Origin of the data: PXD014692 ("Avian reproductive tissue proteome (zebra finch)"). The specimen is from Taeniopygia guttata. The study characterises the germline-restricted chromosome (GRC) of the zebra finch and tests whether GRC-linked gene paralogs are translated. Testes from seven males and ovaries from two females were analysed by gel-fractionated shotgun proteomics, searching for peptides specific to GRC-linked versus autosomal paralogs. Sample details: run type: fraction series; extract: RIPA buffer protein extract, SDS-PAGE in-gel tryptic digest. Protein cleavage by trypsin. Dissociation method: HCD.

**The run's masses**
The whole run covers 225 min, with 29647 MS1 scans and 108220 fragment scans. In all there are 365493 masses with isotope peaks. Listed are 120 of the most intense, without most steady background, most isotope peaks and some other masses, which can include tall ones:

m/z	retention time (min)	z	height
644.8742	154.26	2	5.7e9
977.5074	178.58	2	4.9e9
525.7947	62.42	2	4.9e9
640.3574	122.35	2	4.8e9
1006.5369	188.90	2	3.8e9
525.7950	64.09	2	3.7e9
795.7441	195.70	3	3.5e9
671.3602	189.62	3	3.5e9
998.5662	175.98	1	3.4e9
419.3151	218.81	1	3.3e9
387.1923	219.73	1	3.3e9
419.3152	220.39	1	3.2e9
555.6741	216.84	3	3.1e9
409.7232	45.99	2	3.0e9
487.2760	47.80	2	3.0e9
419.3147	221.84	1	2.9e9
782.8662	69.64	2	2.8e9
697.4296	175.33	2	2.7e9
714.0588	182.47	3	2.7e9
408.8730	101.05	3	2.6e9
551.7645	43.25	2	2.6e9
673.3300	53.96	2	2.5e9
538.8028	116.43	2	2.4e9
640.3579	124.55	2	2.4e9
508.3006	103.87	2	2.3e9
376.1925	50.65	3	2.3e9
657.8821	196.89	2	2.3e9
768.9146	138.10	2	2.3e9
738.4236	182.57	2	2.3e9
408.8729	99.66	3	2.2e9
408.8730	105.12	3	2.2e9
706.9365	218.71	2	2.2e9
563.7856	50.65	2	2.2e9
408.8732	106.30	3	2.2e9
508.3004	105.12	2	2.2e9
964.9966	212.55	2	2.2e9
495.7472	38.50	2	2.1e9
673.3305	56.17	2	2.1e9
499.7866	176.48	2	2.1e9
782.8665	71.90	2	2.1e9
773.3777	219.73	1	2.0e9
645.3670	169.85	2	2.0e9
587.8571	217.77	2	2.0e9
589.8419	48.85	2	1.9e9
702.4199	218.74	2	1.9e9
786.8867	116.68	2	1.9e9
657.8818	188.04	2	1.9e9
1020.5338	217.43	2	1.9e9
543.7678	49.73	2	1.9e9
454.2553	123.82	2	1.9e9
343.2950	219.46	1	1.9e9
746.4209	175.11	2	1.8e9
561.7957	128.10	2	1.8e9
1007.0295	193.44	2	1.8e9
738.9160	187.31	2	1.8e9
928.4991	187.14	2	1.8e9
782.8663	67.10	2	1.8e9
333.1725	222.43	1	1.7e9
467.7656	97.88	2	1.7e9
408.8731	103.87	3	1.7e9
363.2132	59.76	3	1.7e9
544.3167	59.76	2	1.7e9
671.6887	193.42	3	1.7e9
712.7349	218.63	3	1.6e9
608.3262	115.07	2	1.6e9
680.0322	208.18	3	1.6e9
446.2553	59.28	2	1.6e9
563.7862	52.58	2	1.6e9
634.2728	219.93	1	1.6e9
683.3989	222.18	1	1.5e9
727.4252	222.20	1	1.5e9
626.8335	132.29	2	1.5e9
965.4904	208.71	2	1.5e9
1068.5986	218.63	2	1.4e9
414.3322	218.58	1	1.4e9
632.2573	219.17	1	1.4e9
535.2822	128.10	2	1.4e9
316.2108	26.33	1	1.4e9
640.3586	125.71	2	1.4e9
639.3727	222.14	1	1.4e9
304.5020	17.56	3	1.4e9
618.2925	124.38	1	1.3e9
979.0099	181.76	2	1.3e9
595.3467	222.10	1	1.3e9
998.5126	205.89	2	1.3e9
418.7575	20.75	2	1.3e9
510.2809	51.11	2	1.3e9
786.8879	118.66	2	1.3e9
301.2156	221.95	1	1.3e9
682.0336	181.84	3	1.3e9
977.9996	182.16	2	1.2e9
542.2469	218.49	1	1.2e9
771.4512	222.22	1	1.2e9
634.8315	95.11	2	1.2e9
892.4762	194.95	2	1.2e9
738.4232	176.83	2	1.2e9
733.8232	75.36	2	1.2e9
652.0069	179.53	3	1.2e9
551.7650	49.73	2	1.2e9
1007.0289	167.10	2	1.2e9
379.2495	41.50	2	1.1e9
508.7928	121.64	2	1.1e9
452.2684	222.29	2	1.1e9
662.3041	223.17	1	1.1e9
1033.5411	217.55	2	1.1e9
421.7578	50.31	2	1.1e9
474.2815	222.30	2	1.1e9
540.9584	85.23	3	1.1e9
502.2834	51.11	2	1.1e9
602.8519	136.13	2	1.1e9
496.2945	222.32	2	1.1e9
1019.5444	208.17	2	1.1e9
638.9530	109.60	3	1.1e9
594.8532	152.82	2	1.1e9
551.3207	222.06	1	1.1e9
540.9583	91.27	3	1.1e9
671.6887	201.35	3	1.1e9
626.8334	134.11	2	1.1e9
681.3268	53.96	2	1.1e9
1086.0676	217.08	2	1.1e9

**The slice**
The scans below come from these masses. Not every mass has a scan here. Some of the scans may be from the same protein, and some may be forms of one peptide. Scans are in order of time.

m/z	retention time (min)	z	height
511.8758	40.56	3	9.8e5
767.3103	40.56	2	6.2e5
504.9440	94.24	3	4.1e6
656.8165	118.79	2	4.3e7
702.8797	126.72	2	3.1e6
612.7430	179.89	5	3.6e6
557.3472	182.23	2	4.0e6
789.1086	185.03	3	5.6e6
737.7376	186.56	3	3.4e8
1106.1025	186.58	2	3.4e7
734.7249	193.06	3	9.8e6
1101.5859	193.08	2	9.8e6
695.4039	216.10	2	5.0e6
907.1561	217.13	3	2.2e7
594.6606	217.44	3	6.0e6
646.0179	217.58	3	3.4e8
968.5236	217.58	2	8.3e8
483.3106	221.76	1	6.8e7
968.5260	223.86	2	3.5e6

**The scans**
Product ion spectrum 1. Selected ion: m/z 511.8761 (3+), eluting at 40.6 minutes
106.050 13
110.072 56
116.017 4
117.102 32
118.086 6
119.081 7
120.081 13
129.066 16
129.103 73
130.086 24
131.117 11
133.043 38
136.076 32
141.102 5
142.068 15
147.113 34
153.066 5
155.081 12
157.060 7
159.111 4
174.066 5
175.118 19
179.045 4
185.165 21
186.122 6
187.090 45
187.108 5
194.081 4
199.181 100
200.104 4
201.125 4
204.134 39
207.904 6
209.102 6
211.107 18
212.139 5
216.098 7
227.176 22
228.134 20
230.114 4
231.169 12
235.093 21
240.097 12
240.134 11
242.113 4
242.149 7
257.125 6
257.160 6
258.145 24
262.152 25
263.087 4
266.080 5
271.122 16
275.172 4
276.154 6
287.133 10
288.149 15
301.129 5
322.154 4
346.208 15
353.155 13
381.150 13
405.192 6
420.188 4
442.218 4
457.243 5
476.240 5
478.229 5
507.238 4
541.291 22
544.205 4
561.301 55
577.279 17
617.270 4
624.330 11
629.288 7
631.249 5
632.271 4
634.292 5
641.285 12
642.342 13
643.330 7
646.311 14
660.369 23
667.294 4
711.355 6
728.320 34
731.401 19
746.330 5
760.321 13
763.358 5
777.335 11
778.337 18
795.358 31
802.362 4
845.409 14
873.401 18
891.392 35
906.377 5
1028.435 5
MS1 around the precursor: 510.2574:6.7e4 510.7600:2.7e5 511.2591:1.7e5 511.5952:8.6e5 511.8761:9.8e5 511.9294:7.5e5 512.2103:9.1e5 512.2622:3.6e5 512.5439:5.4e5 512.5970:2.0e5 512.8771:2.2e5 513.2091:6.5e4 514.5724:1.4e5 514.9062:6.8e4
Matched peaks: 175.118 -> y1 +R, 262.152 -> y2 +S, 478.229 -> y4 +SE, 641.285 -> y5 +Y, 728.320 -> y6 +S, 891.392 -> y7 +Y, 1028.435 -> y8 +H, 263.087 -> b2 +MM, 235.093 -> a2, 110.072 -> immonium H, 136.076 -> immonium Y
Peptide call: MMN[Deamidated]GAHYSYSESR
Reliability: 0.85
Alternative assignments: none

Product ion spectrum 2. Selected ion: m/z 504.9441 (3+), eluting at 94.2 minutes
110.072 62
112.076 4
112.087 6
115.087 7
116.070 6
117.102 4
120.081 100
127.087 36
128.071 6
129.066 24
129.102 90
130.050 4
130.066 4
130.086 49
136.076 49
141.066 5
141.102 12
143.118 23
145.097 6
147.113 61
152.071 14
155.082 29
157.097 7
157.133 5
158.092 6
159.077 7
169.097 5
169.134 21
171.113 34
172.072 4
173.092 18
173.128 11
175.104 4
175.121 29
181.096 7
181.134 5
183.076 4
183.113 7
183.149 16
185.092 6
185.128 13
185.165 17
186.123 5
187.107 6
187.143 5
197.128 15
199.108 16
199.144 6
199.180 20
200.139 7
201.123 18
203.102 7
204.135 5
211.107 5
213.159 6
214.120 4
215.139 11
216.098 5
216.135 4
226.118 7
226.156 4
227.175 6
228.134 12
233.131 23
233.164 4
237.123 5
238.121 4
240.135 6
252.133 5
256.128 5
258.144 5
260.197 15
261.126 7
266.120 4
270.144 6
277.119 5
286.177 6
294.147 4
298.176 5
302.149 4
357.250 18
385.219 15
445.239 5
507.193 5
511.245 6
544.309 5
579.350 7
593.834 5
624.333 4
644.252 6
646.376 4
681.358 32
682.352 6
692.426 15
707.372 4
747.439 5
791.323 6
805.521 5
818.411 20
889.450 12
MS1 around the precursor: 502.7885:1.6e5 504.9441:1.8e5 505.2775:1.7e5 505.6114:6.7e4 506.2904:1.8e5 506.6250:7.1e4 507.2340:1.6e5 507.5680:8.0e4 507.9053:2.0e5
Matched peaks: 147.113 -> y1 +K, 511.245 -> y5, 256.128 -> y5++, 624.333 -> y6 +I, 681.358 -> y7 +G, 818.411 -> y8 +H, 889.450 -> y9 +A, 593.834 -> y12++ +ALL, 129.066 -> b2 +AG, 226.118 -> b3 +P, 445.239 -> b10++, 129.102 -> y1-H2O, 130.086 -> y1-NH3, 216.135 -> y2-H2O, 228.134 -> int. GIG, 252.133 -> int. PTA-H2O, 270.144 -> int. PTA, 286.177 -> int. TAL, 110.072 -> immonium H, 136.076 -> immonium Y
Peptide call: AGPTALLAHGIGYGSK
Reliability: 0.98
Alternative assignments: none

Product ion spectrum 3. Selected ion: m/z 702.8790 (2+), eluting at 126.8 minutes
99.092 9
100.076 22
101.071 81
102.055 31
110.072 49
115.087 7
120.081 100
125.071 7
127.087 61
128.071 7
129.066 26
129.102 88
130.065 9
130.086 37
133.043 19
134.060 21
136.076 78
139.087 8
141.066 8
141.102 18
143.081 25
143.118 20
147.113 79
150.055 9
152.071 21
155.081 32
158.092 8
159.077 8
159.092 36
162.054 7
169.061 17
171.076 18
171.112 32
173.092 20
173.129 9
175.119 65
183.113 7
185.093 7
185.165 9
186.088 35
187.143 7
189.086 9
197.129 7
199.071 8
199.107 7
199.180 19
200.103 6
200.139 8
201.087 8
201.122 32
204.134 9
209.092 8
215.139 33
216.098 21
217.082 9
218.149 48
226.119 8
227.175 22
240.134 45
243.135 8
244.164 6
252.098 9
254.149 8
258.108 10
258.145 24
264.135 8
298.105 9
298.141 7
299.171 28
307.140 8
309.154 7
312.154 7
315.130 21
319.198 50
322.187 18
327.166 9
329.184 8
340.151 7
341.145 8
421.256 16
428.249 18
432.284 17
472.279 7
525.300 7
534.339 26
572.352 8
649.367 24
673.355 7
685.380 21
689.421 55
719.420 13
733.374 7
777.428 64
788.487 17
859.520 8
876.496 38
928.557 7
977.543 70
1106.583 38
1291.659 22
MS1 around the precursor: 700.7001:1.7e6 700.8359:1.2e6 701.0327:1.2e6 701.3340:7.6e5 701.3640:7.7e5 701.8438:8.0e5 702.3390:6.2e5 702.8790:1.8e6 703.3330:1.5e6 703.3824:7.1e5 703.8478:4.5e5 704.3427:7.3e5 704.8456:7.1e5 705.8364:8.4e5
Matched peaks: 175.119 -> y1 +R, 322.187 -> y2 +F, 421.256 -> y3 +V, 534.339 -> y4 +I, 649.367 -> y5 +D, 777.428 -> y6 +Q, 876.496 -> y7 +V, 977.543 -> y8 +T, 1106.583 -> y9 +E, 1291.659 -> y11 +GQ, 171.112 -> b2 +IG, 299.171 -> b3 +Q, 158.092 -> y1-NH3, 143.118 -> a2, 315.130 -> int. GQE, 329.184 -> int. TVQ, 101.071 -> immonium Q, 102.055 -> immonium E, 120.081 -> immonium F
Peptide call: IGQETVQDIVFR
Reliability: 0.99
Alternative assignments: none

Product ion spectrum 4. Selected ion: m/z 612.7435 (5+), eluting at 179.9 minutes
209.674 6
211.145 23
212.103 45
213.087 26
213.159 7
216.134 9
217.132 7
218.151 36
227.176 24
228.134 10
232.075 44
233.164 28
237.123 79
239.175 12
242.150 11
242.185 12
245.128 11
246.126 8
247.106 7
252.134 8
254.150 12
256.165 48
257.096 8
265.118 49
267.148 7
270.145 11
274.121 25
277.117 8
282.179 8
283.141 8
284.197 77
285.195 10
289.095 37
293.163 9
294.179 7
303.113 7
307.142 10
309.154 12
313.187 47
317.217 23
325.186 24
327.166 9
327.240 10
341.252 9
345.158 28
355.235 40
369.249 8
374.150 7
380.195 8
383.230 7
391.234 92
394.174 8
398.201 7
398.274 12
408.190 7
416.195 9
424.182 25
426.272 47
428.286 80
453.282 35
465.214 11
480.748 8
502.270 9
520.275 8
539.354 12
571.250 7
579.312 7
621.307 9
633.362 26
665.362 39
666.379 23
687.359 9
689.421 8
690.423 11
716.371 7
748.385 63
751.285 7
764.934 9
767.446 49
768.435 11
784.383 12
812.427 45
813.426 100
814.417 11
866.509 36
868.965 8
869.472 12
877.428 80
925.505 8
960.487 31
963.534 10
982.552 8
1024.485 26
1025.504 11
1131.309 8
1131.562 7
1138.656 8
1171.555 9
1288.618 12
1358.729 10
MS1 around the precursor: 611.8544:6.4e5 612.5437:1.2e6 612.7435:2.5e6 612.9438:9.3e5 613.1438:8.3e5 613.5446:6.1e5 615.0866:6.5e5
Matched peaks: 218.151 -> y2 +AK, 428.286 -> y4 +PL, 767.446 -> y7 +TTH, 866.509 -> y8 +V, 1138.656 -> y11 +GSK, 1358.729 -> y13 +GY, 764.934 -> y15++ +GI, 868.965 -> y17++ +AH, 925.505 -> y18++ +L, 963.534 -> y29+++, 284.197 -> b3 +GLI, 355.235 -> b4 +A, 426.272 -> b5 +A, 539.354 -> b6 +I, 325.186 -> y6-NH3++, 327.240 -> a4, 398.274 -> a5, 228.134 -> int. GIG, 252.134 -> int. PTA-H2O, 256.165 -> int. IAA, 270.145 -> int. PTA, 282.179 -> int. PLA, 289.095 -> int. C[Carbamidomethyl]AG, 327.166 -> int. AGPT, 345.158 -> int. AIC[Carbamidomethyl], 369.249 -> int. LIAA, 383.230 -> int. PTAL, 416.195 -> int. AAIC[Carbamidomethyl], 869.472 -> y17++ iso1
Peptide call: GLIAAIC[Carbamidomethyl]AGPTALLAHGIGYGSKVTTHPLAK as its M+1 isotope
Reliability: 0.90
Alternative assignments: none

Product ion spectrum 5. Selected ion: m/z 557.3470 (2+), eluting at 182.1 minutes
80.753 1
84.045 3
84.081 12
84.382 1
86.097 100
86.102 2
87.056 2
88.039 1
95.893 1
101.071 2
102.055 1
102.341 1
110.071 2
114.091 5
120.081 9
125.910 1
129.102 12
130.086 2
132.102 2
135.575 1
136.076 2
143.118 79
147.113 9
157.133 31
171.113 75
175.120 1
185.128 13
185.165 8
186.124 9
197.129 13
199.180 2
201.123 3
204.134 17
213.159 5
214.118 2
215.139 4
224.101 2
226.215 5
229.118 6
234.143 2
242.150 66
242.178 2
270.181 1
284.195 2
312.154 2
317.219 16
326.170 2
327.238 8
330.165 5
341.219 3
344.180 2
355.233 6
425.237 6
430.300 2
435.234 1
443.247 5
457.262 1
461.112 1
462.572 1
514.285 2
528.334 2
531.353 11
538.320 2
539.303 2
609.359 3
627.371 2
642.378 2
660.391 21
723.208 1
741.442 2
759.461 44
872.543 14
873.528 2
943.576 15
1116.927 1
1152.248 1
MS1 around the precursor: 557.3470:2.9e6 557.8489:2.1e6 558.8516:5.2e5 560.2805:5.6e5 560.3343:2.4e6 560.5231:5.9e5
Matched peaks: 147.113 -> y1 +K, 204.134 -> y2 +G, 317.219 -> y3 +L, 430.300 -> y4 +L, 531.353 -> y5 +T, 660.391 -> y6 +E, 759.461 -> y7 +V, 872.543 -> y8 +I, 943.576 -> y9 +A, 171.113 -> b2 +GL, 242.150 -> b3 +A, 355.233 -> b4 +I, 129.102 -> y1-H2O, 130.086 -> y1-NH3, 186.124 -> y2-H2O, 642.378 -> y6-H2O, 741.442 -> y7-H2O, 143.118 -> a2, 327.238 -> a4, 157.133 -> int. LA-CO, 185.128 -> int. LA, 185.165 -> int. IV-CO, 197.129 -> int. TL-H2O, 201.123 -> int. VE-CO, 213.159 -> int. IV, 215.139 -> int. TL, 229.118 -> int. VE, 284.195 -> int. AIV, 312.154 -> int. VET-H2O, 326.170 -> int. ETL-H2O, 330.165 -> int. VET, 344.180 -> int. ETL, 443.247 -> int. IVET, 457.262 -> int. ETLL, 84.045 -> immonium E-H2O, 84.081 -> immonium K-NH3, 86.097 -> immonium L/I, 102.055 -> immonium E
Peptide call: GLAIVETLLGK
Reliability: 0.99
Alternative assignments: none

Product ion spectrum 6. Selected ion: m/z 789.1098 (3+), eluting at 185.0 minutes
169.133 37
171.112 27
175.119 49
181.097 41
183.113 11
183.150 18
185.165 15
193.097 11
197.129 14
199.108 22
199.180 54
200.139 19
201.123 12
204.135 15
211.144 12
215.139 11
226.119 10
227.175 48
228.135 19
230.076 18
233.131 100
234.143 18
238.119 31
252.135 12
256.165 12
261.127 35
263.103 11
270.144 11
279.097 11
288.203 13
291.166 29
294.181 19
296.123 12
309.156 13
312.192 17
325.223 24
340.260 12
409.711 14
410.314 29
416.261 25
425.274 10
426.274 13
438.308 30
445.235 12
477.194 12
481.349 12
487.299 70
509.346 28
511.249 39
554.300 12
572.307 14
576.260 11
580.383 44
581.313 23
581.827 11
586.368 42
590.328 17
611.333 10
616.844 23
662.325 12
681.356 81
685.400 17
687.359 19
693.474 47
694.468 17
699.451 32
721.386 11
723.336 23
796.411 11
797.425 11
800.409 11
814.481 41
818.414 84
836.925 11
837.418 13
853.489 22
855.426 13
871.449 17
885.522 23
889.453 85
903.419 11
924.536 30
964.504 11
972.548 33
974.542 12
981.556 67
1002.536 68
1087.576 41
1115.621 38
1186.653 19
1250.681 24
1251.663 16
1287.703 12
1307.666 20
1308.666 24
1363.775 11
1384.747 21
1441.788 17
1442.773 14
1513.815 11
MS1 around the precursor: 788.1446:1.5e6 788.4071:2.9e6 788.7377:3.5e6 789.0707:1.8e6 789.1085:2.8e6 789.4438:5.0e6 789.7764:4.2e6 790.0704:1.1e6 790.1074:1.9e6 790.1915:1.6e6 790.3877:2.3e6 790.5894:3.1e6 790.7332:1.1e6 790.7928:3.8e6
Relative to scan 2, this peptide measures about 852.50 Da heavier. The peaks in common include that scan's y5, y7, y8 and y9. Shifted by that mass: that scan's b2 to 981.556 (b10 here).
Matched peaks: 234.143 -> y2 +SK, 291.166 -> y3 +G, 511.249 -> y5 +GY, 681.356 -> y7 +GI, 818.414 -> y8 +H, 409.711 -> y8++, 889.453 -> y9 +A, 445.235 -> y9++, 1002.536 -> y10 +L, 1115.621 -> y11 +L, 1186.653 -> y12 +A, 1287.703 -> y13 +T, 1384.747 -> y14 +P, 1441.788 -> y15 +G, 721.386 -> y15++, 836.925 -> y17++ +C[Carbamidomethyl]A, 964.504 -> y20++ +AAI, 325.223 -> b3 +[Delta:H(2)C(2)]-KGL, 438.308 -> b4 +I, 509.346 -> b5 +A, 580.383 -> b6 +A, 693.474 -> b7 +I, 853.489 -> b8 +C[Carbamidomethyl], 924.536 -> b9 +A, 981.556 -> b10 +G, 590.328 -> b12++ +PT, 1250.681 -> b13 +A, 1363.775 -> b14 +L, 800.409 -> y8-H2O, 871.449 -> y9-H2O, 211.144 -> b4-NH3++, 581.827 -> b12-NH3++, 616.844 -> b13-H2O++, 410.314 -> a4, 481.349 -> a5, 171.112 -> int. GL, 181.097 -> int. PT-H2O, 199.108 -> int. PT, 199.180 -> int. LI-CO, 226.119 -> int. AGP, 227.175 -> int. LI, 228.135 -> int. GIG, 252.135 -> int. PTA-H2O, 256.165 -> int. IAA, 270.144 -> int. PTA
Peptide call: [Delta:H(2)C(2)]-KGLIAAIC[Carbamidomethyl]AGPTALLAHGIGYGSK
Reliability: 0.80
Alternative assignments: none

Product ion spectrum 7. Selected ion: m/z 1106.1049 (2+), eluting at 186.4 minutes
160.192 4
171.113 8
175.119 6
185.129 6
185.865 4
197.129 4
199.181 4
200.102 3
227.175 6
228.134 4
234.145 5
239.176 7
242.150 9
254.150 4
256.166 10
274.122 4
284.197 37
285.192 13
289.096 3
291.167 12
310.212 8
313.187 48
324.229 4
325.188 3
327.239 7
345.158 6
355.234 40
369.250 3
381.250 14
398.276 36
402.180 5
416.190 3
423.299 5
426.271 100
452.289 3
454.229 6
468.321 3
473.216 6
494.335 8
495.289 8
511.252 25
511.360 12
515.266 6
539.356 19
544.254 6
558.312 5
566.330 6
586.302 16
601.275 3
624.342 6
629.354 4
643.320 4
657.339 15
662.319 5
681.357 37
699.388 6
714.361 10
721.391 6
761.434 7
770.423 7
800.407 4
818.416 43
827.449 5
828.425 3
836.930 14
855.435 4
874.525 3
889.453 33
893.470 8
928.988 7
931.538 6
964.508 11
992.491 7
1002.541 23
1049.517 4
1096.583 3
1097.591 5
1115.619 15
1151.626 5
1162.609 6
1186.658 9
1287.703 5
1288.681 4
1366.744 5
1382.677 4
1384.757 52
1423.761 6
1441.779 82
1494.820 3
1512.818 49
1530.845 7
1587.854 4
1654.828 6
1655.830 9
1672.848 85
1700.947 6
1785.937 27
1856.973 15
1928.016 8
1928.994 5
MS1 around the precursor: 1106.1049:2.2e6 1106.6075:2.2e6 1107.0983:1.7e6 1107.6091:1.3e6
Relative to scan 2, the neutral mass is about 698.38 Da heavier. Recurring here: that scan's y5, y7, y8 and y9. Shifted by that mass: scan 2's b2 to 827.449 (b9 here).
Matched peaks: 234.145 -> y2 +SK, 291.167 -> y3 +G, 454.229 -> y4 +Y, 511.252 -> y5 +G, 681.357 -> y7 +GI, 818.416 -> y8 +H, 889.453 -> y9 +A, 1002.541 -> y10 +L, 1115.619 -> y11 +L, 558.312 -> y11++, 1186.658 -> y12 +A, 1287.703 -> y13 +T, 1384.757 -> y14 +P, 1441.779 -> y15 +G, 721.391 -> y15++, 1512.818 -> y16 +A, 1672.848 -> y17 +C[Carbamidomethyl], 836.930 -> y17++, 1785.937 -> y18 +I, 893.470 -> y18++, 1856.973 -> y19 +A, 928.988 -> y19++, 1928.016 -> y20 +A, 964.508 -> y20++, 171.113 -> b2 +GL, 284.197 -> b3 +I, 355.234 -> b4 +A, 426.271 -> b5 +A, 539.356 -> b6 +I, 699.388 -> b7 +C[Carbamidomethyl], 770.423 -> b8 +A, 827.449 -> b9 +G, 1096.583 -> b12 +PTA, 1530.845 -> b16, 1587.854 -> b17 +G, 1700.947 -> b18 +I, 800.407 -> y8-H2O, 1366.744 -> y14-H2O, 1423.761 -> y15-H2O, 1654.828 -> y17-H2O, 1655.830 -> y17-NH3, 327.239 -> a4, 398.276 -> a5, 511.360 -> a6, 1097.591 -> precursor-NH3++, 185.129 -> int. IA, 199.181 -> int. LI-CO, 227.175 -> int. LI, 228.134 -> int. GIG, 256.166 -> int. IAA, 274.122 -> int. IC[Carbamidomethyl], 289.096 -> int. C[Carbamidomethyl]AG, 345.158 -> int. AIC[Carbamidomethyl], 369.250 -> int. LIAA, 402.180 -> int. IC[Carbamidomethyl]AG
Peptide call: GLIAAIC[Carbamidomethyl]AGPTALLAHGIGYGSK
Reliability: 0.99
Alternative assignments: none

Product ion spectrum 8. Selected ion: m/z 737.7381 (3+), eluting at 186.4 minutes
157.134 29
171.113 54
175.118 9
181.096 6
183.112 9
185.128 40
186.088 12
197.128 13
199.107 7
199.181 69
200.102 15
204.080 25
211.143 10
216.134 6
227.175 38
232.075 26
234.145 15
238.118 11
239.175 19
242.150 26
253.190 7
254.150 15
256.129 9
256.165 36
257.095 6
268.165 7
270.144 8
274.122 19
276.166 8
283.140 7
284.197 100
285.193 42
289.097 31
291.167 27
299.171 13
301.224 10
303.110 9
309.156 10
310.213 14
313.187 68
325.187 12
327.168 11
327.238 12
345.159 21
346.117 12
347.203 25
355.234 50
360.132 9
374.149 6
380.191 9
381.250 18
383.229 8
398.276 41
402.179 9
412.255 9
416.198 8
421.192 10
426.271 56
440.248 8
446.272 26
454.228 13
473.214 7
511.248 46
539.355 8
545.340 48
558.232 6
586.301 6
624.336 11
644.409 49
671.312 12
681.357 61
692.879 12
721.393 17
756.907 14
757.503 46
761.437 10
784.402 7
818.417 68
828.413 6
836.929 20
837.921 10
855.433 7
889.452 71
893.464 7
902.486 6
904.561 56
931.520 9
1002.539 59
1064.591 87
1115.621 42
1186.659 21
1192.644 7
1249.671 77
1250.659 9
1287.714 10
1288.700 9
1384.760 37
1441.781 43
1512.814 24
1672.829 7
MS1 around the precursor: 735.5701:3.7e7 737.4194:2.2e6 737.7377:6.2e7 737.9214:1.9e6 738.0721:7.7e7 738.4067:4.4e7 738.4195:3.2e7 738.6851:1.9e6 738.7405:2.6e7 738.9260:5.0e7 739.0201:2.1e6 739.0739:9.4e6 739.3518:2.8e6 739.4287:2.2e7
Same neutral mass as scan 7, in a different charge state and at about the same time. The peaks in common include that scan's y13, y14, y15, y15++, y16, y17, y17++ and y18++.
Matched peaks: 234.145 -> y2 +SK, 291.167 -> y3 +G, 454.228 -> y4 +Y, 511.248 -> y5 +G, 256.129 -> y5++, 624.336 -> y6 +I, 681.357 -> y7 +G, 818.417 -> y8 +H, 889.452 -> y9 +A, 1002.539 -> y10 +L, 1115.621 -> y11 +L, 1186.659 -> y12 +A, 1287.714 -> y13 +T, 1384.760 -> y14 +P, 692.879 -> y14++, 1441.781 -> y15 +G, 721.393 -> y15++, 1512.814 -> y16 +A, 756.907 -> y16++, 1672.829 -> y17 +C[Carbamidomethyl], 836.929 -> y17++, 893.464 -> y18++ +I, 171.113 -> b2 +GL, 284.197 -> b3 +I, 355.234 -> b4 +A, 426.271 -> b5 +A, 539.355 -> b6 +I, 216.134 -> y2-H2O, 828.413 -> y17-NH3++, 327.238 -> a4, 398.276 -> a5, 256.165 -> int. IAA, 270.144 -> int. PTA, 289.097 -> int. C[Carbamidomethyl]AG, 327.168 -> int. AGPT, 345.159 -> int. AIC[Carbamidomethyl], 383.229 -> int. PTAL, 402.179 -> int. IC[Carbamidomethyl]AG, 416.198 -> int. AAIC[Carbamidomethyl]
Peptide call: GLIAAIC[Carbamidomethyl]AGPTALLAHGIGYGSK
Reliability: 0.99
Alternative assignments: none
Looks chimeric with: LLGQC[Carbamidomethyl]FLVVVATR, 2+, precursor 738.42. Ions: 175.118 -> y1, 227.175 -> b2, 276.166 -> y2, 347.203 -> y3, 412.255 -> b4, 446.272 -> y4, 545.340 -> y5, 644.409 -> y6, 904.561 -> y8, 1064.591 -> y9, 1192.644 -> y10, 1249.671 -> y11

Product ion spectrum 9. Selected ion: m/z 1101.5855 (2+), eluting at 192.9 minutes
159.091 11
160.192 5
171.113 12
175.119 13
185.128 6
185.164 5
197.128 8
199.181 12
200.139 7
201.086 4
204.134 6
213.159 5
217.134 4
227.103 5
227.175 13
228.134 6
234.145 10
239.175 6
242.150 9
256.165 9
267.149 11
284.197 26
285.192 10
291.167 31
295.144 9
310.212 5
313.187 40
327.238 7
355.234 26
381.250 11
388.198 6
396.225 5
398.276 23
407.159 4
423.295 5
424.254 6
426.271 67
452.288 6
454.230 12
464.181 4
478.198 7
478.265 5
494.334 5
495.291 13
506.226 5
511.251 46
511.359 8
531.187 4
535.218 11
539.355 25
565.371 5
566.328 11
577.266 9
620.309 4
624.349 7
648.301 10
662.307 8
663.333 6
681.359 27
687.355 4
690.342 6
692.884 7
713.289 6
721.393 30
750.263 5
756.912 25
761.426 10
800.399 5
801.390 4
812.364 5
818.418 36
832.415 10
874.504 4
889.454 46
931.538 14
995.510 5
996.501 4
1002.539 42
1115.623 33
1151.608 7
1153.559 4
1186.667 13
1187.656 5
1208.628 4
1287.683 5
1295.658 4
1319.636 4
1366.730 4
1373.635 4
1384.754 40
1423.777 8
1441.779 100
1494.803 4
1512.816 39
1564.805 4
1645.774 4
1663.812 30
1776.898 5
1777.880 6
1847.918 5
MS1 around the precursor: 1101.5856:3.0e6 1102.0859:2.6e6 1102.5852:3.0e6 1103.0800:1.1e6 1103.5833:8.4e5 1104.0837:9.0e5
Compared with scan 8, this peptide measures about 9.04 Da lighter. Recurring here: scan 8's y10, y11, y12, y14++, y15, y15++, y16 and y16++. Shifted by that mass, divided by the ion's charge: scan 8's y17 to 1663.812, y17++ to 832.415.
Matched peaks: 234.145 -> y2 +SK, 291.167 -> y3 +G, 454.230 -> y4 +Y, 511.251 -> y5 +G, 681.359 -> y7 +GI, 889.454 -> y9 +AH, 1002.539 -> y10 +L, 1115.623 -> y11 +L, 1186.667 -> y12 +A, 692.884 -> y14++ +PT, 1441.779 -> y15 +G, 721.393 -> y15++, 1512.816 -> y16 +A, 756.912 -> y16++, 1663.812 -> y17 +C[Trioxidation], 832.415 -> y17++, 1776.898 -> y18 +I, 1847.918 -> y19 +A, 171.113 -> b2 +GL, 284.197 -> b3 +I, 355.234 -> b4 +A, 426.271 -> b5 +A, 539.355 -> b6 +I, 1384.754 -> b15, 801.390 -> y8-NH3, 1423.777 -> y15-H2O, 1494.803 -> y16-H2O, 800.399 -> b9-H2O, 1366.730 -> b15-H2O, 327.238 -> a4, 398.276 -> a5, 511.359 -> a6, 185.128 -> int. IA, 199.181 -> int. LI-CO, 227.175 -> int. LI, 228.134 -> int. GIG, 256.165 -> int. IAA, 407.159 -> int. AAIC[Trioxidation]
Peptide call: GLIAAIC[Trioxidation]AGPTALLAHGIGYGSK
Reliability: 0.90
Alternative assignments: none

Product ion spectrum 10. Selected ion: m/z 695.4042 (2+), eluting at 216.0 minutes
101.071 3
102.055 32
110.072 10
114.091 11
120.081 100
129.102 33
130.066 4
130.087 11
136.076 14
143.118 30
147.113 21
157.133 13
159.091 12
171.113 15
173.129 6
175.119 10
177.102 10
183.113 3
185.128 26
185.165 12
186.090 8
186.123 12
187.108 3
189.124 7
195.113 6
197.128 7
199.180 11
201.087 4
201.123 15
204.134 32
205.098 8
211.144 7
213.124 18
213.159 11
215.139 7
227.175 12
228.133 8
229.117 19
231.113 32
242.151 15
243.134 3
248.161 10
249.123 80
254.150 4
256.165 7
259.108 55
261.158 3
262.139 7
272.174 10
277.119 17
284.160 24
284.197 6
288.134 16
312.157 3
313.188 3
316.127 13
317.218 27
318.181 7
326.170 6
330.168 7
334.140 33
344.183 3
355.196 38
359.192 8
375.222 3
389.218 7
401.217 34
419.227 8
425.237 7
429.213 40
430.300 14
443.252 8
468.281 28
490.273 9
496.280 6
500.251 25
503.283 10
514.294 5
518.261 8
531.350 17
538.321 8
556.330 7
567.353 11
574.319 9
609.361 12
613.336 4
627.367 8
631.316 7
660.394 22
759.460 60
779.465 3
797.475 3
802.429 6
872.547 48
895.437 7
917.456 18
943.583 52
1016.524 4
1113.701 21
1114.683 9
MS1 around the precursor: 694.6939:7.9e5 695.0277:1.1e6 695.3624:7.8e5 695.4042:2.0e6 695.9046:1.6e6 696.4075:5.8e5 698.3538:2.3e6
Relative to scan 5, this peptide measures about 276.11 Da heavier. Recurring here: that scan's y2, y3, y4, y5, y6, y7, y8 and y9. Moved by the same mass: that scan's b3 to 518.261 (b5 here).
Matched peaks: 147.113 -> y1 +K, 204.134 -> y2 +G, 317.218 -> y3 +L, 430.300 -> y4 +L, 531.350 -> y5 +T, 660.394 -> y6 +E, 759.460 -> y7 +V, 872.547 -> y8 +I, 943.583 -> y9 +A, 277.119 -> b2 +EF, 334.140 -> b3 +G, 518.261 -> b5 +LA, 129.102 -> y1-H2O, 130.087 -> y1-NH3, 186.123 -> y2-H2O, 187.108 -> y2-NH3, 259.108 -> b2-H2O, 316.127 -> b3-H2O, 429.213 -> b4-H2O, 500.251 -> b5-H2O, 613.336 -> b6-H2O, 102.055 -> a1, 249.123 -> a2, 143.118 -> int. GL-CO, 157.133 -> int. LA-CO, 171.113 -> int. GL, 177.102 -> int. FG-CO, 185.128 -> int. LA, 185.165 -> int. IV-CO, 197.128 -> int. TL-H2O, 199.180 -> int. LL-CO, 201.123 -> int. VE-CO, 205.098 -> int. FG, 213.159 -> int. IV, 215.139 -> int. TL, 227.175 -> int. LL, 229.117 -> int. VE, 242.151 -> int. GLA, 284.197 -> int. AIV, 312.157 -> int. VET-H2O, 318.181 -> int. FGL, 326.170 -> int. ETL-H2O, 330.168 -> int. VET, 344.183 -> int. ETL, 389.218 -> int. FGLA, 443.252 -> int. IVET, 120.081 -> immonium F
Peptide call: EFGLAIVETLLGK
Reliability: 0.99
Alternative assignments: none

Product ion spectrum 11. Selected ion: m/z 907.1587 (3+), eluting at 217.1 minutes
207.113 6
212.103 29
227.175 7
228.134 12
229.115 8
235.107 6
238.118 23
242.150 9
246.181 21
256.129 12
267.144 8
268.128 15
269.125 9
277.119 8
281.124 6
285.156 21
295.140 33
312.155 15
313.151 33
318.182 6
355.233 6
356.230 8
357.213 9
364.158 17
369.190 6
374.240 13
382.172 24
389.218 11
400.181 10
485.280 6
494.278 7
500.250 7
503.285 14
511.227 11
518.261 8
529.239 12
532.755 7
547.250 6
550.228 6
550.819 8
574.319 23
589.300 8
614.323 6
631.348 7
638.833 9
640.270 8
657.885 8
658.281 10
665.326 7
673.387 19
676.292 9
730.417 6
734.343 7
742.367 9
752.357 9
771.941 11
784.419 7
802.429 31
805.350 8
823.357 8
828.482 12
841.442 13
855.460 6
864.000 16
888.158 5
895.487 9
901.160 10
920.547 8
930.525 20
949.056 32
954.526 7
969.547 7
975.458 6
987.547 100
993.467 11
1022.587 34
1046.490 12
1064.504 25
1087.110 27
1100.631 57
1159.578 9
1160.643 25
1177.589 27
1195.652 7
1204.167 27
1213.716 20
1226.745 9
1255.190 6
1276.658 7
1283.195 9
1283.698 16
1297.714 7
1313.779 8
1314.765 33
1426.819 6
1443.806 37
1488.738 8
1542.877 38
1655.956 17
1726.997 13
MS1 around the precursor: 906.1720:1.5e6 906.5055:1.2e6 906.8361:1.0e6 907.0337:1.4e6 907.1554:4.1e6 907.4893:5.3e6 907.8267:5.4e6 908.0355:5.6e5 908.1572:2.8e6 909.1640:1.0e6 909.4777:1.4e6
Matched peaks: 246.181 -> y2 +VK, 374.240 -> y3 +Q, 503.285 -> y4 +E, 574.319 -> y5 +A, 673.387 -> y6 +V, 802.429 -> y7 +E, 930.525 -> y8 +K, 987.547 -> y9 +G, 494.278 -> y9++, 1100.631 -> y10 +L, 550.819 -> y10++, 1213.716 -> y11 +L, 1314.765 -> y12 +T, 657.885 -> y12++, 1443.806 -> y13 +E, 1542.877 -> y14 +V, 771.941 -> y14++, 1655.956 -> y15 +I, 828.482 -> y15++, 1726.997 -> y16 +A, 864.000 -> y16++, 920.547 -> y17++ +L, 949.056 -> y18++ +G, 1022.587 -> y19++ +F, 1087.110 -> y20++ +E, 1160.643 -> y21++ +F, 1204.167 -> y22++ +S, 1283.195 -> y24++ +GT, 212.103 -> b3 +GPG, 313.151 -> b4 +T, 400.181 -> b5 +S, 547.250 -> b6 +F, 676.292 -> b7 +E, 823.357 -> b8 +F, 993.467 -> b10 +GL, 1064.504 -> b11 +A, 1177.589 -> b12 +I, 1276.658 -> b13 +V, 356.230 -> y3-H2O, 357.213 -> y3-NH3, 784.419 -> y7-H2O, 1195.652 -> y22-NH3++, 295.140 -> b4-H2O, 382.172 -> b5-H2O, 529.239 -> b6-H2O, 658.281 -> b7-H2O, 805.350 -> b8-H2O, 975.458 -> b10-H2O, 1046.490 -> b11-H2O, 1159.578 -> b12-H2O, 1488.738 -> b15-H2O, 285.156 -> a4, 901.160 -> precursor-H2O+++, 207.113 -> int. SF-CO, 227.175 -> int. LL, 228.134 -> int. QV, 235.107 -> int. SF, 238.118 -> int. PGT-H2O, 242.150 -> int. GLA, 256.129 -> int. PGT, 277.119 -> int. FE, 318.182 -> int. FGL, 355.233 -> int. GLAI, 389.218 -> int. FGLA, 1283.698 -> y24++ iso1
Peptide call: GPGTSFEFGLAIVETLLGKEVAEQVK
Reliability: 0.99
Alternative assignments: none

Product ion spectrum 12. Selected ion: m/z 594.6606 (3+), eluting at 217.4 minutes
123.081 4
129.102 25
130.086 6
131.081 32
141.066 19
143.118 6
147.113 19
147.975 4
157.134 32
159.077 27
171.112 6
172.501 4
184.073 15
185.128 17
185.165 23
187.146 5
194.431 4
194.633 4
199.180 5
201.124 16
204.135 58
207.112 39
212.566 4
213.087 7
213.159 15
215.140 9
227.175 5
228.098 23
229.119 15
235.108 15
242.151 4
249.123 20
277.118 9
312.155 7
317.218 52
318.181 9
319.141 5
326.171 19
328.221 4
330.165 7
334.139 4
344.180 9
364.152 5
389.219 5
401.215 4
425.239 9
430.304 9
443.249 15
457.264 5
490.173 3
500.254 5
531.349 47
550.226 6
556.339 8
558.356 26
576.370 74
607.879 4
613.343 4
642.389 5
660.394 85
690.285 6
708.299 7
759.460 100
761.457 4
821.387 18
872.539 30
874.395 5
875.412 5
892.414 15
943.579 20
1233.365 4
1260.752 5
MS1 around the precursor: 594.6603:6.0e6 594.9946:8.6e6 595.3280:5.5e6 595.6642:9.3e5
Compared with scan 10, this peptide measures about 392.17 Da heavier. Recurring here: that scan's y2, y3, y4, y5, y6, y7, y8 and y9.
Matched peaks: 147.113 -> y1 +K, 204.135 -> y2 +G, 317.218 -> y3 +L, 430.304 -> y4 +L, 531.349 -> y5 +T, 660.394 -> y6 +E, 759.460 -> y7 +V, 872.539 -> y8 +I, 943.579 -> y9 +A, 1260.752 -> y12 +FGL, 159.077 -> b2 +GT, 129.102 -> y1-H2O, 130.086 -> y1-NH3, 642.389 -> y6-H2O, 141.066 -> b2-H2O, 228.098 -> b3-H2O, 708.299 -> b7-H2O, 821.387 -> b8-H2O, 892.414 -> b9-H2O, 131.081 -> a2, 143.118 -> int. GL-CO, 157.134 -> int. LA-CO, 171.112 -> int. GL, 185.128 -> int. LA, 185.165 -> int. IV-CO, 187.146 -> int. TL-CO, 199.180 -> int. LL-CO, 201.124 -> int. VE-CO, 207.112 -> int. SF-CO, 213.159 -> int. IV, 215.140 -> int. TL, 227.175 -> int. LL, 229.119 -> int. VE, 235.108 -> int. SF, 242.151 -> int. GLA, 249.123 -> int. FE-CO, 277.118 -> int. FE, 312.155 -> int. VET-H2O, 318.181 -> int. FGL, 326.171 -> int. ETL-H2O, 328.221 -> int. TLL, 330.165 -> int. VET, 334.139 -> int. EFG, 344.180 -> int. ETL, 364.152 -> int. SFE, 389.219 -> int. FGLA, 443.249 -> int. IVET, 457.264 -> int. ETLL
Peptide call: GTSFEFGLAIVETLLGK
Reliability: 0.99
Alternative assignments: none

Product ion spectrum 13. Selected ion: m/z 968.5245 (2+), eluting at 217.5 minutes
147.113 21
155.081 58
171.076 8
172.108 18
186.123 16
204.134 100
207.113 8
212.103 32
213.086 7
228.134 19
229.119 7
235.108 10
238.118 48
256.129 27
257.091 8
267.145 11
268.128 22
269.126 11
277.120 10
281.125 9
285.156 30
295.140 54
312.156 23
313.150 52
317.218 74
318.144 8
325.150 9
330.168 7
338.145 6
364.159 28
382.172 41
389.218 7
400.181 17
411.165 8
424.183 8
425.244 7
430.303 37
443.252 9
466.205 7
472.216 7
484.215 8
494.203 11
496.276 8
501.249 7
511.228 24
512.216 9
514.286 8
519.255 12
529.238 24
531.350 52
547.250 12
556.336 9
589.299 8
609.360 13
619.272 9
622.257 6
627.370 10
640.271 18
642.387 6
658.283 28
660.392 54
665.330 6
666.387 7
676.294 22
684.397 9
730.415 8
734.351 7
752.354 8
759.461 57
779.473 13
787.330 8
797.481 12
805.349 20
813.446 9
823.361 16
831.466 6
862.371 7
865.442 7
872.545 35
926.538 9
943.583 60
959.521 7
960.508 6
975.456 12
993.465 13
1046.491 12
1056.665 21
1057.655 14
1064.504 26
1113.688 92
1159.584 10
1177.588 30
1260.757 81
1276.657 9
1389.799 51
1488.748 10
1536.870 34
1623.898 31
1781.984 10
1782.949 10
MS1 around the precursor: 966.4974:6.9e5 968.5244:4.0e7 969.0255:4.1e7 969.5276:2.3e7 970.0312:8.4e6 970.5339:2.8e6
Against scan 12, the neutral mass is about 154.07 Da heavier. Recurring here: that scan's y3, y4, y5, y6, y7, y8, y9 and y12. Moved by the same mass: scan 12's b2 to 313.150 (b4 here).
Matched peaks: 147.113 -> y1 +K, 204.134 -> y2 +G, 317.218 -> y3 +L, 430.303 -> y4 +L, 531.350 -> y5 +T, 660.392 -> y6 +E, 759.461 -> y7 +V, 872.545 -> y8 +I, 943.583 -> y9 +A, 1056.665 -> y10 +L, 1113.688 -> y11 +G, 1260.757 -> y12 +F, 1389.799 -> y13 +E, 1536.870 -> y14 +F, 1623.898 -> y15 +S, 155.081 -> b2 +GP, 212.103 -> b3 +G, 313.150 -> b4 +T, 400.181 -> b5 +S, 547.250 -> b6 +F, 676.294 -> b7 +E, 823.361 -> b8 +F, 993.465 -> b10 +GL, 1064.504 -> b11 +A, 1177.588 -> b12 +I, 1276.657 -> b13 +V, 186.123 -> y2-H2O, 642.387 -> y6-H2O, 295.140 -> b4-H2O, 382.172 -> b5-H2O, 529.238 -> b6-H2O, 658.283 -> b7-H2O, 805.349 -> b8-H2O, 862.371 -> b9-H2O, 975.456 -> b10-H2O, 1046.491 -> b11-H2O, 1159.584 -> b12-H2O, 1488.748 -> b15-H2O, 285.156 -> a4, 519.255 -> a6, 959.521 -> precursor-H2O++, 207.113 -> int. SF-CO, 229.119 -> int. VE, 235.108 -> int. SF, 238.118 -> int. PGT-H2O, 256.129 -> int. PGT, 277.120 -> int. FE, 312.156 -> int. VET-H2O, 330.168 -> int. VET, 389.218 -> int. FGLA, 424.183 -> int. FEF, 443.252 -> int. IVET, 619.272 -> int. PGTSFE
Peptide call: GPGTSFEFGLAIVETLLGK
Reliability: 0.99
Alternative assignments: none

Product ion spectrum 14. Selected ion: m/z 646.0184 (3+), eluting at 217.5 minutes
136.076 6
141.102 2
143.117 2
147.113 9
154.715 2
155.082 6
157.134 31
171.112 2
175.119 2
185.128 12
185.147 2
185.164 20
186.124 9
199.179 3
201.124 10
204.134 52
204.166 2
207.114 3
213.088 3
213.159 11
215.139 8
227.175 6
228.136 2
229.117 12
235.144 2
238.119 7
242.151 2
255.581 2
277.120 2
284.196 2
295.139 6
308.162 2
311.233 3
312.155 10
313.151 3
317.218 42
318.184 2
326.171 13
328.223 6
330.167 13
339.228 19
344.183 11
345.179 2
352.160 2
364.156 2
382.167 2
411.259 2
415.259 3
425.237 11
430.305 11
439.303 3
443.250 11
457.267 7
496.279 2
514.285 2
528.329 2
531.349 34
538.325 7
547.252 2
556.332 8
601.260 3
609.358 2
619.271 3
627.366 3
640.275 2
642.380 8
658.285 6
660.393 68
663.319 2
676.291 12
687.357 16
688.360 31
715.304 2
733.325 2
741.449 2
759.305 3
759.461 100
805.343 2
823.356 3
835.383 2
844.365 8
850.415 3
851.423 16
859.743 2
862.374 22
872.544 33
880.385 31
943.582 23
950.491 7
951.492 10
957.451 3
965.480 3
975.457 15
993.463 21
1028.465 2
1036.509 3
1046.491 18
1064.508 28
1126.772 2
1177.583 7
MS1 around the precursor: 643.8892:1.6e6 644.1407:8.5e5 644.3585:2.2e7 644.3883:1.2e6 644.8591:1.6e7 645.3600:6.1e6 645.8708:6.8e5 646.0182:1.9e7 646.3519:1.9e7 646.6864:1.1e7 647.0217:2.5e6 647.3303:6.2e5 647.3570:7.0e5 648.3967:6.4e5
The same neutral mass as scan 13, at another charge and at about the same time. The peaks in common include scan 13's y2, y3, y4, y5, y6, y7, y8 and y9.
Matched peaks: 147.113 -> y1 +K, 204.134 -> y2 +G, 317.218 -> y3 +L, 430.305 -> y4 +L, 531.349 -> y5 +T, 660.393 -> y6 +E, 759.461 -> y7 +V, 872.544 -> y8 +I, 943.582 -> y9 +A, 155.082 -> b2 +GP, 313.151 -> b4 +GT, 547.252 -> b6 +SF, 676.291 -> b7 +E, 823.356 -> b8 +F, 880.385 -> b9 +G, 993.463 -> b10 +L, 1064.508 -> b11 +A, 1177.583 -> b12 +I, 186.124 -> y2-H2O, 642.380 -> y6-H2O, 741.449 -> y7-H2O, 295.139 -> b4-H2O, 382.167 -> b5-H2O, 658.285 -> b7-H2O, 805.343 -> b8-H2O, 862.374 -> b9-H2O, 975.457 -> b10-H2O, 1046.491 -> b11-H2O, 1036.509 -> a11, 143.117 -> int. GL-CO, 157.134 -> int. LA-CO, 171.112 -> int. GL, 185.128 -> int. LA, 185.164 -> int. IV-CO, 199.179 -> int. LL-CO, 201.124 -> int. VE-CO, 213.159 -> int. IV, 215.139 -> int. TL, 227.175 -> int. LL, 229.117 -> int. VE, 242.151 -> int. GLA, 277.120 -> int. FE, 284.196 -> int. AIV, 312.155 -> int. VET-H2O, 318.184 -> int. FGL, 326.171 -> int. ETL-H2O, 328.223 -> int. TLL, 330.167 -> int. VET, 344.183 -> int. ETL, 443.250 -> int. IVET, 457.267 -> int. ETLL, 619.271 -> int. PGTSFE
Peptide call: GPGTSFEFGLAIVETLLGK
Reliability: 0.99
Alternative assignments: none

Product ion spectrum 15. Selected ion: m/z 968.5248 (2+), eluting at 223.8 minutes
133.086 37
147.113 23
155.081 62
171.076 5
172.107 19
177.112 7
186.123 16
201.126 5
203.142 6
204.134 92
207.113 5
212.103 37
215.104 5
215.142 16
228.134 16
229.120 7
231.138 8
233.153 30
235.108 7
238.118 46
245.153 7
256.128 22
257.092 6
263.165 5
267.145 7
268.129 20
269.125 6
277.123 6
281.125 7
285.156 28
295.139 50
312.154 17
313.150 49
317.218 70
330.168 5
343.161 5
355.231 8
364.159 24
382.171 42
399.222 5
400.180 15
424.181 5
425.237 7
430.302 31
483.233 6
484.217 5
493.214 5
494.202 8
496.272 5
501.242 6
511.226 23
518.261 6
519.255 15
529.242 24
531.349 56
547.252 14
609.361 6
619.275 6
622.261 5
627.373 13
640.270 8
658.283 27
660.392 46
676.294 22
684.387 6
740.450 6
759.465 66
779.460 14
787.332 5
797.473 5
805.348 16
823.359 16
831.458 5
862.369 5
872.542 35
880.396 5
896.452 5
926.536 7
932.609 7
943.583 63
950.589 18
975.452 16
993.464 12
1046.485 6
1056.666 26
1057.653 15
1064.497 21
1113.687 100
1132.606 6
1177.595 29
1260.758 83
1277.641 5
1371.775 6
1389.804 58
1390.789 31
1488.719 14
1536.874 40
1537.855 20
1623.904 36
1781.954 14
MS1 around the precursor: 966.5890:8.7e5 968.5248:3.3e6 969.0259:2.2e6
Same precursor as scan 13, but 6 min later. Shared peaks include that scan's y8, y9, y10, y11, y12, y13, y14 and y15.
Matched peaks: 147.113 -> y1 +K, 204.134 -> y2 +G, 317.218 -> y3 +L, 430.302 -> y4 +L, 531.349 -> y5 +T, 660.392 -> y6 +E, 759.465 -> y7 +V, 872.542 -> y8 +I, 943.583 -> y9 +A, 1056.666 -> y10 +L, 1113.687 -> y11 +G, 1260.758 -> y12 +F, 1389.804 -> y13 +E, 1536.874 -> y14 +F, 1623.904 -> y15 +S, 1781.954 -> y17 +GT, 155.081 -> b2 +GP, 212.103 -> b3 +G, 313.150 -> b4 +T, 400.180 -> b5 +S, 547.252 -> b6 +F, 676.294 -> b7 +E, 823.359 -> b8 +F, 880.396 -> b9 +G, 993.464 -> b10 +L, 1064.497 -> b11 +A, 1177.595 -> b12 +I, 186.123 -> y2-H2O, 1371.775 -> y13-H2O, 295.139 -> b4-H2O, 382.171 -> b5-H2O, 529.242 -> b6-H2O, 658.283 -> b7-H2O, 805.348 -> b8-H2O, 862.369 -> b9-H2O, 975.452 -> b10-H2O, 1046.485 -> b11-H2O, 1488.719 -> b15-H2O, 285.156 -> a4, 519.255 -> a6, 207.113 -> int. SF-CO, 229.120 -> int. VE, 235.108 -> int. SF, 238.118 -> int. PGT-H2O, 256.128 -> int. PGT, 312.154 -> int. VET-H2O, 330.168 -> int. VET, 343.161 -> int. PGTS, 355.231 -> int. GLAI, 619.275 -> int. PGTSFE
Peptide call: GPGTSFEFGLAIVETLLGK
Reliability: 0.99
Alternative assignments: none

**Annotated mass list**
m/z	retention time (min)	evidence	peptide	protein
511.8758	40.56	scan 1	MMN[Deamidated]GAHYSYSESR	PARK7
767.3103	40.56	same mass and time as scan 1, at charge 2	MMN[Deamidated]GAHYSYSESR	PARK7
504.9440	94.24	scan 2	AGPTALLAHGIGYGSK	PARK7
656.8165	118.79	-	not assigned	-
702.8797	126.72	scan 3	IGQETVQDIVFR	Mediator of RNA polymerase II transcription subunit 30 (B5FY99)
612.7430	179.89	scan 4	GLIAAIC[Carbamidomethyl]AGPTALLAHGIGYGSKVTTHPLAK as its M+1 isotope	PARK7
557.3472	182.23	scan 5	GLAIVETLLGK	PARK7
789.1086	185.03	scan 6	[Delta:H(2)C(2)]-KGLIAAIC[Carbamidomethyl]AGPTALLAHGIGYGSK (uncertain)	PARK7, if the peptide is right
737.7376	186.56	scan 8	GLIAAIC[Carbamidomethyl]AGPTALLAHGIGYGSK	PARK7
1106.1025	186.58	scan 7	GLIAAIC[Carbamidomethyl]AGPTALLAHGIGYGSK	PARK7
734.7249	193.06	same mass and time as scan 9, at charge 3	GLIAAIC[Trioxidation]AGPTALLAHGIGYGSK	PARK7
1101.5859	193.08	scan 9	GLIAAIC[Trioxidation]AGPTALLAHGIGYGSK	PARK7
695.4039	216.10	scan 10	EFGLAIVETLLGK	PARK7
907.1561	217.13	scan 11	GPGTSFEFGLAIVETLLGKEVAEQVK	PARK7
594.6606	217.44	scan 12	GTSFEFGLAIVETLLGK	PARK7
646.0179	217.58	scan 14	GPGTSFEFGLAIVETLLGK	PARK7
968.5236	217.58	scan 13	GPGTSFEFGLAIVETLLGK	PARK7
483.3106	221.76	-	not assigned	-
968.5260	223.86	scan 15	GPGTSFEFGLAIVETLLGK	PARK7

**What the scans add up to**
- Scans 1, 2, 4, 5, 7, 8, 9, 10, 11, 12, 13, 14 and 15: 9 peptides of protein deglycase (PARK7, B5G3Z6). These scans cover residues 100-130, 133-145 and 157-182 of its 189 residues. Scan 6 may belong here too.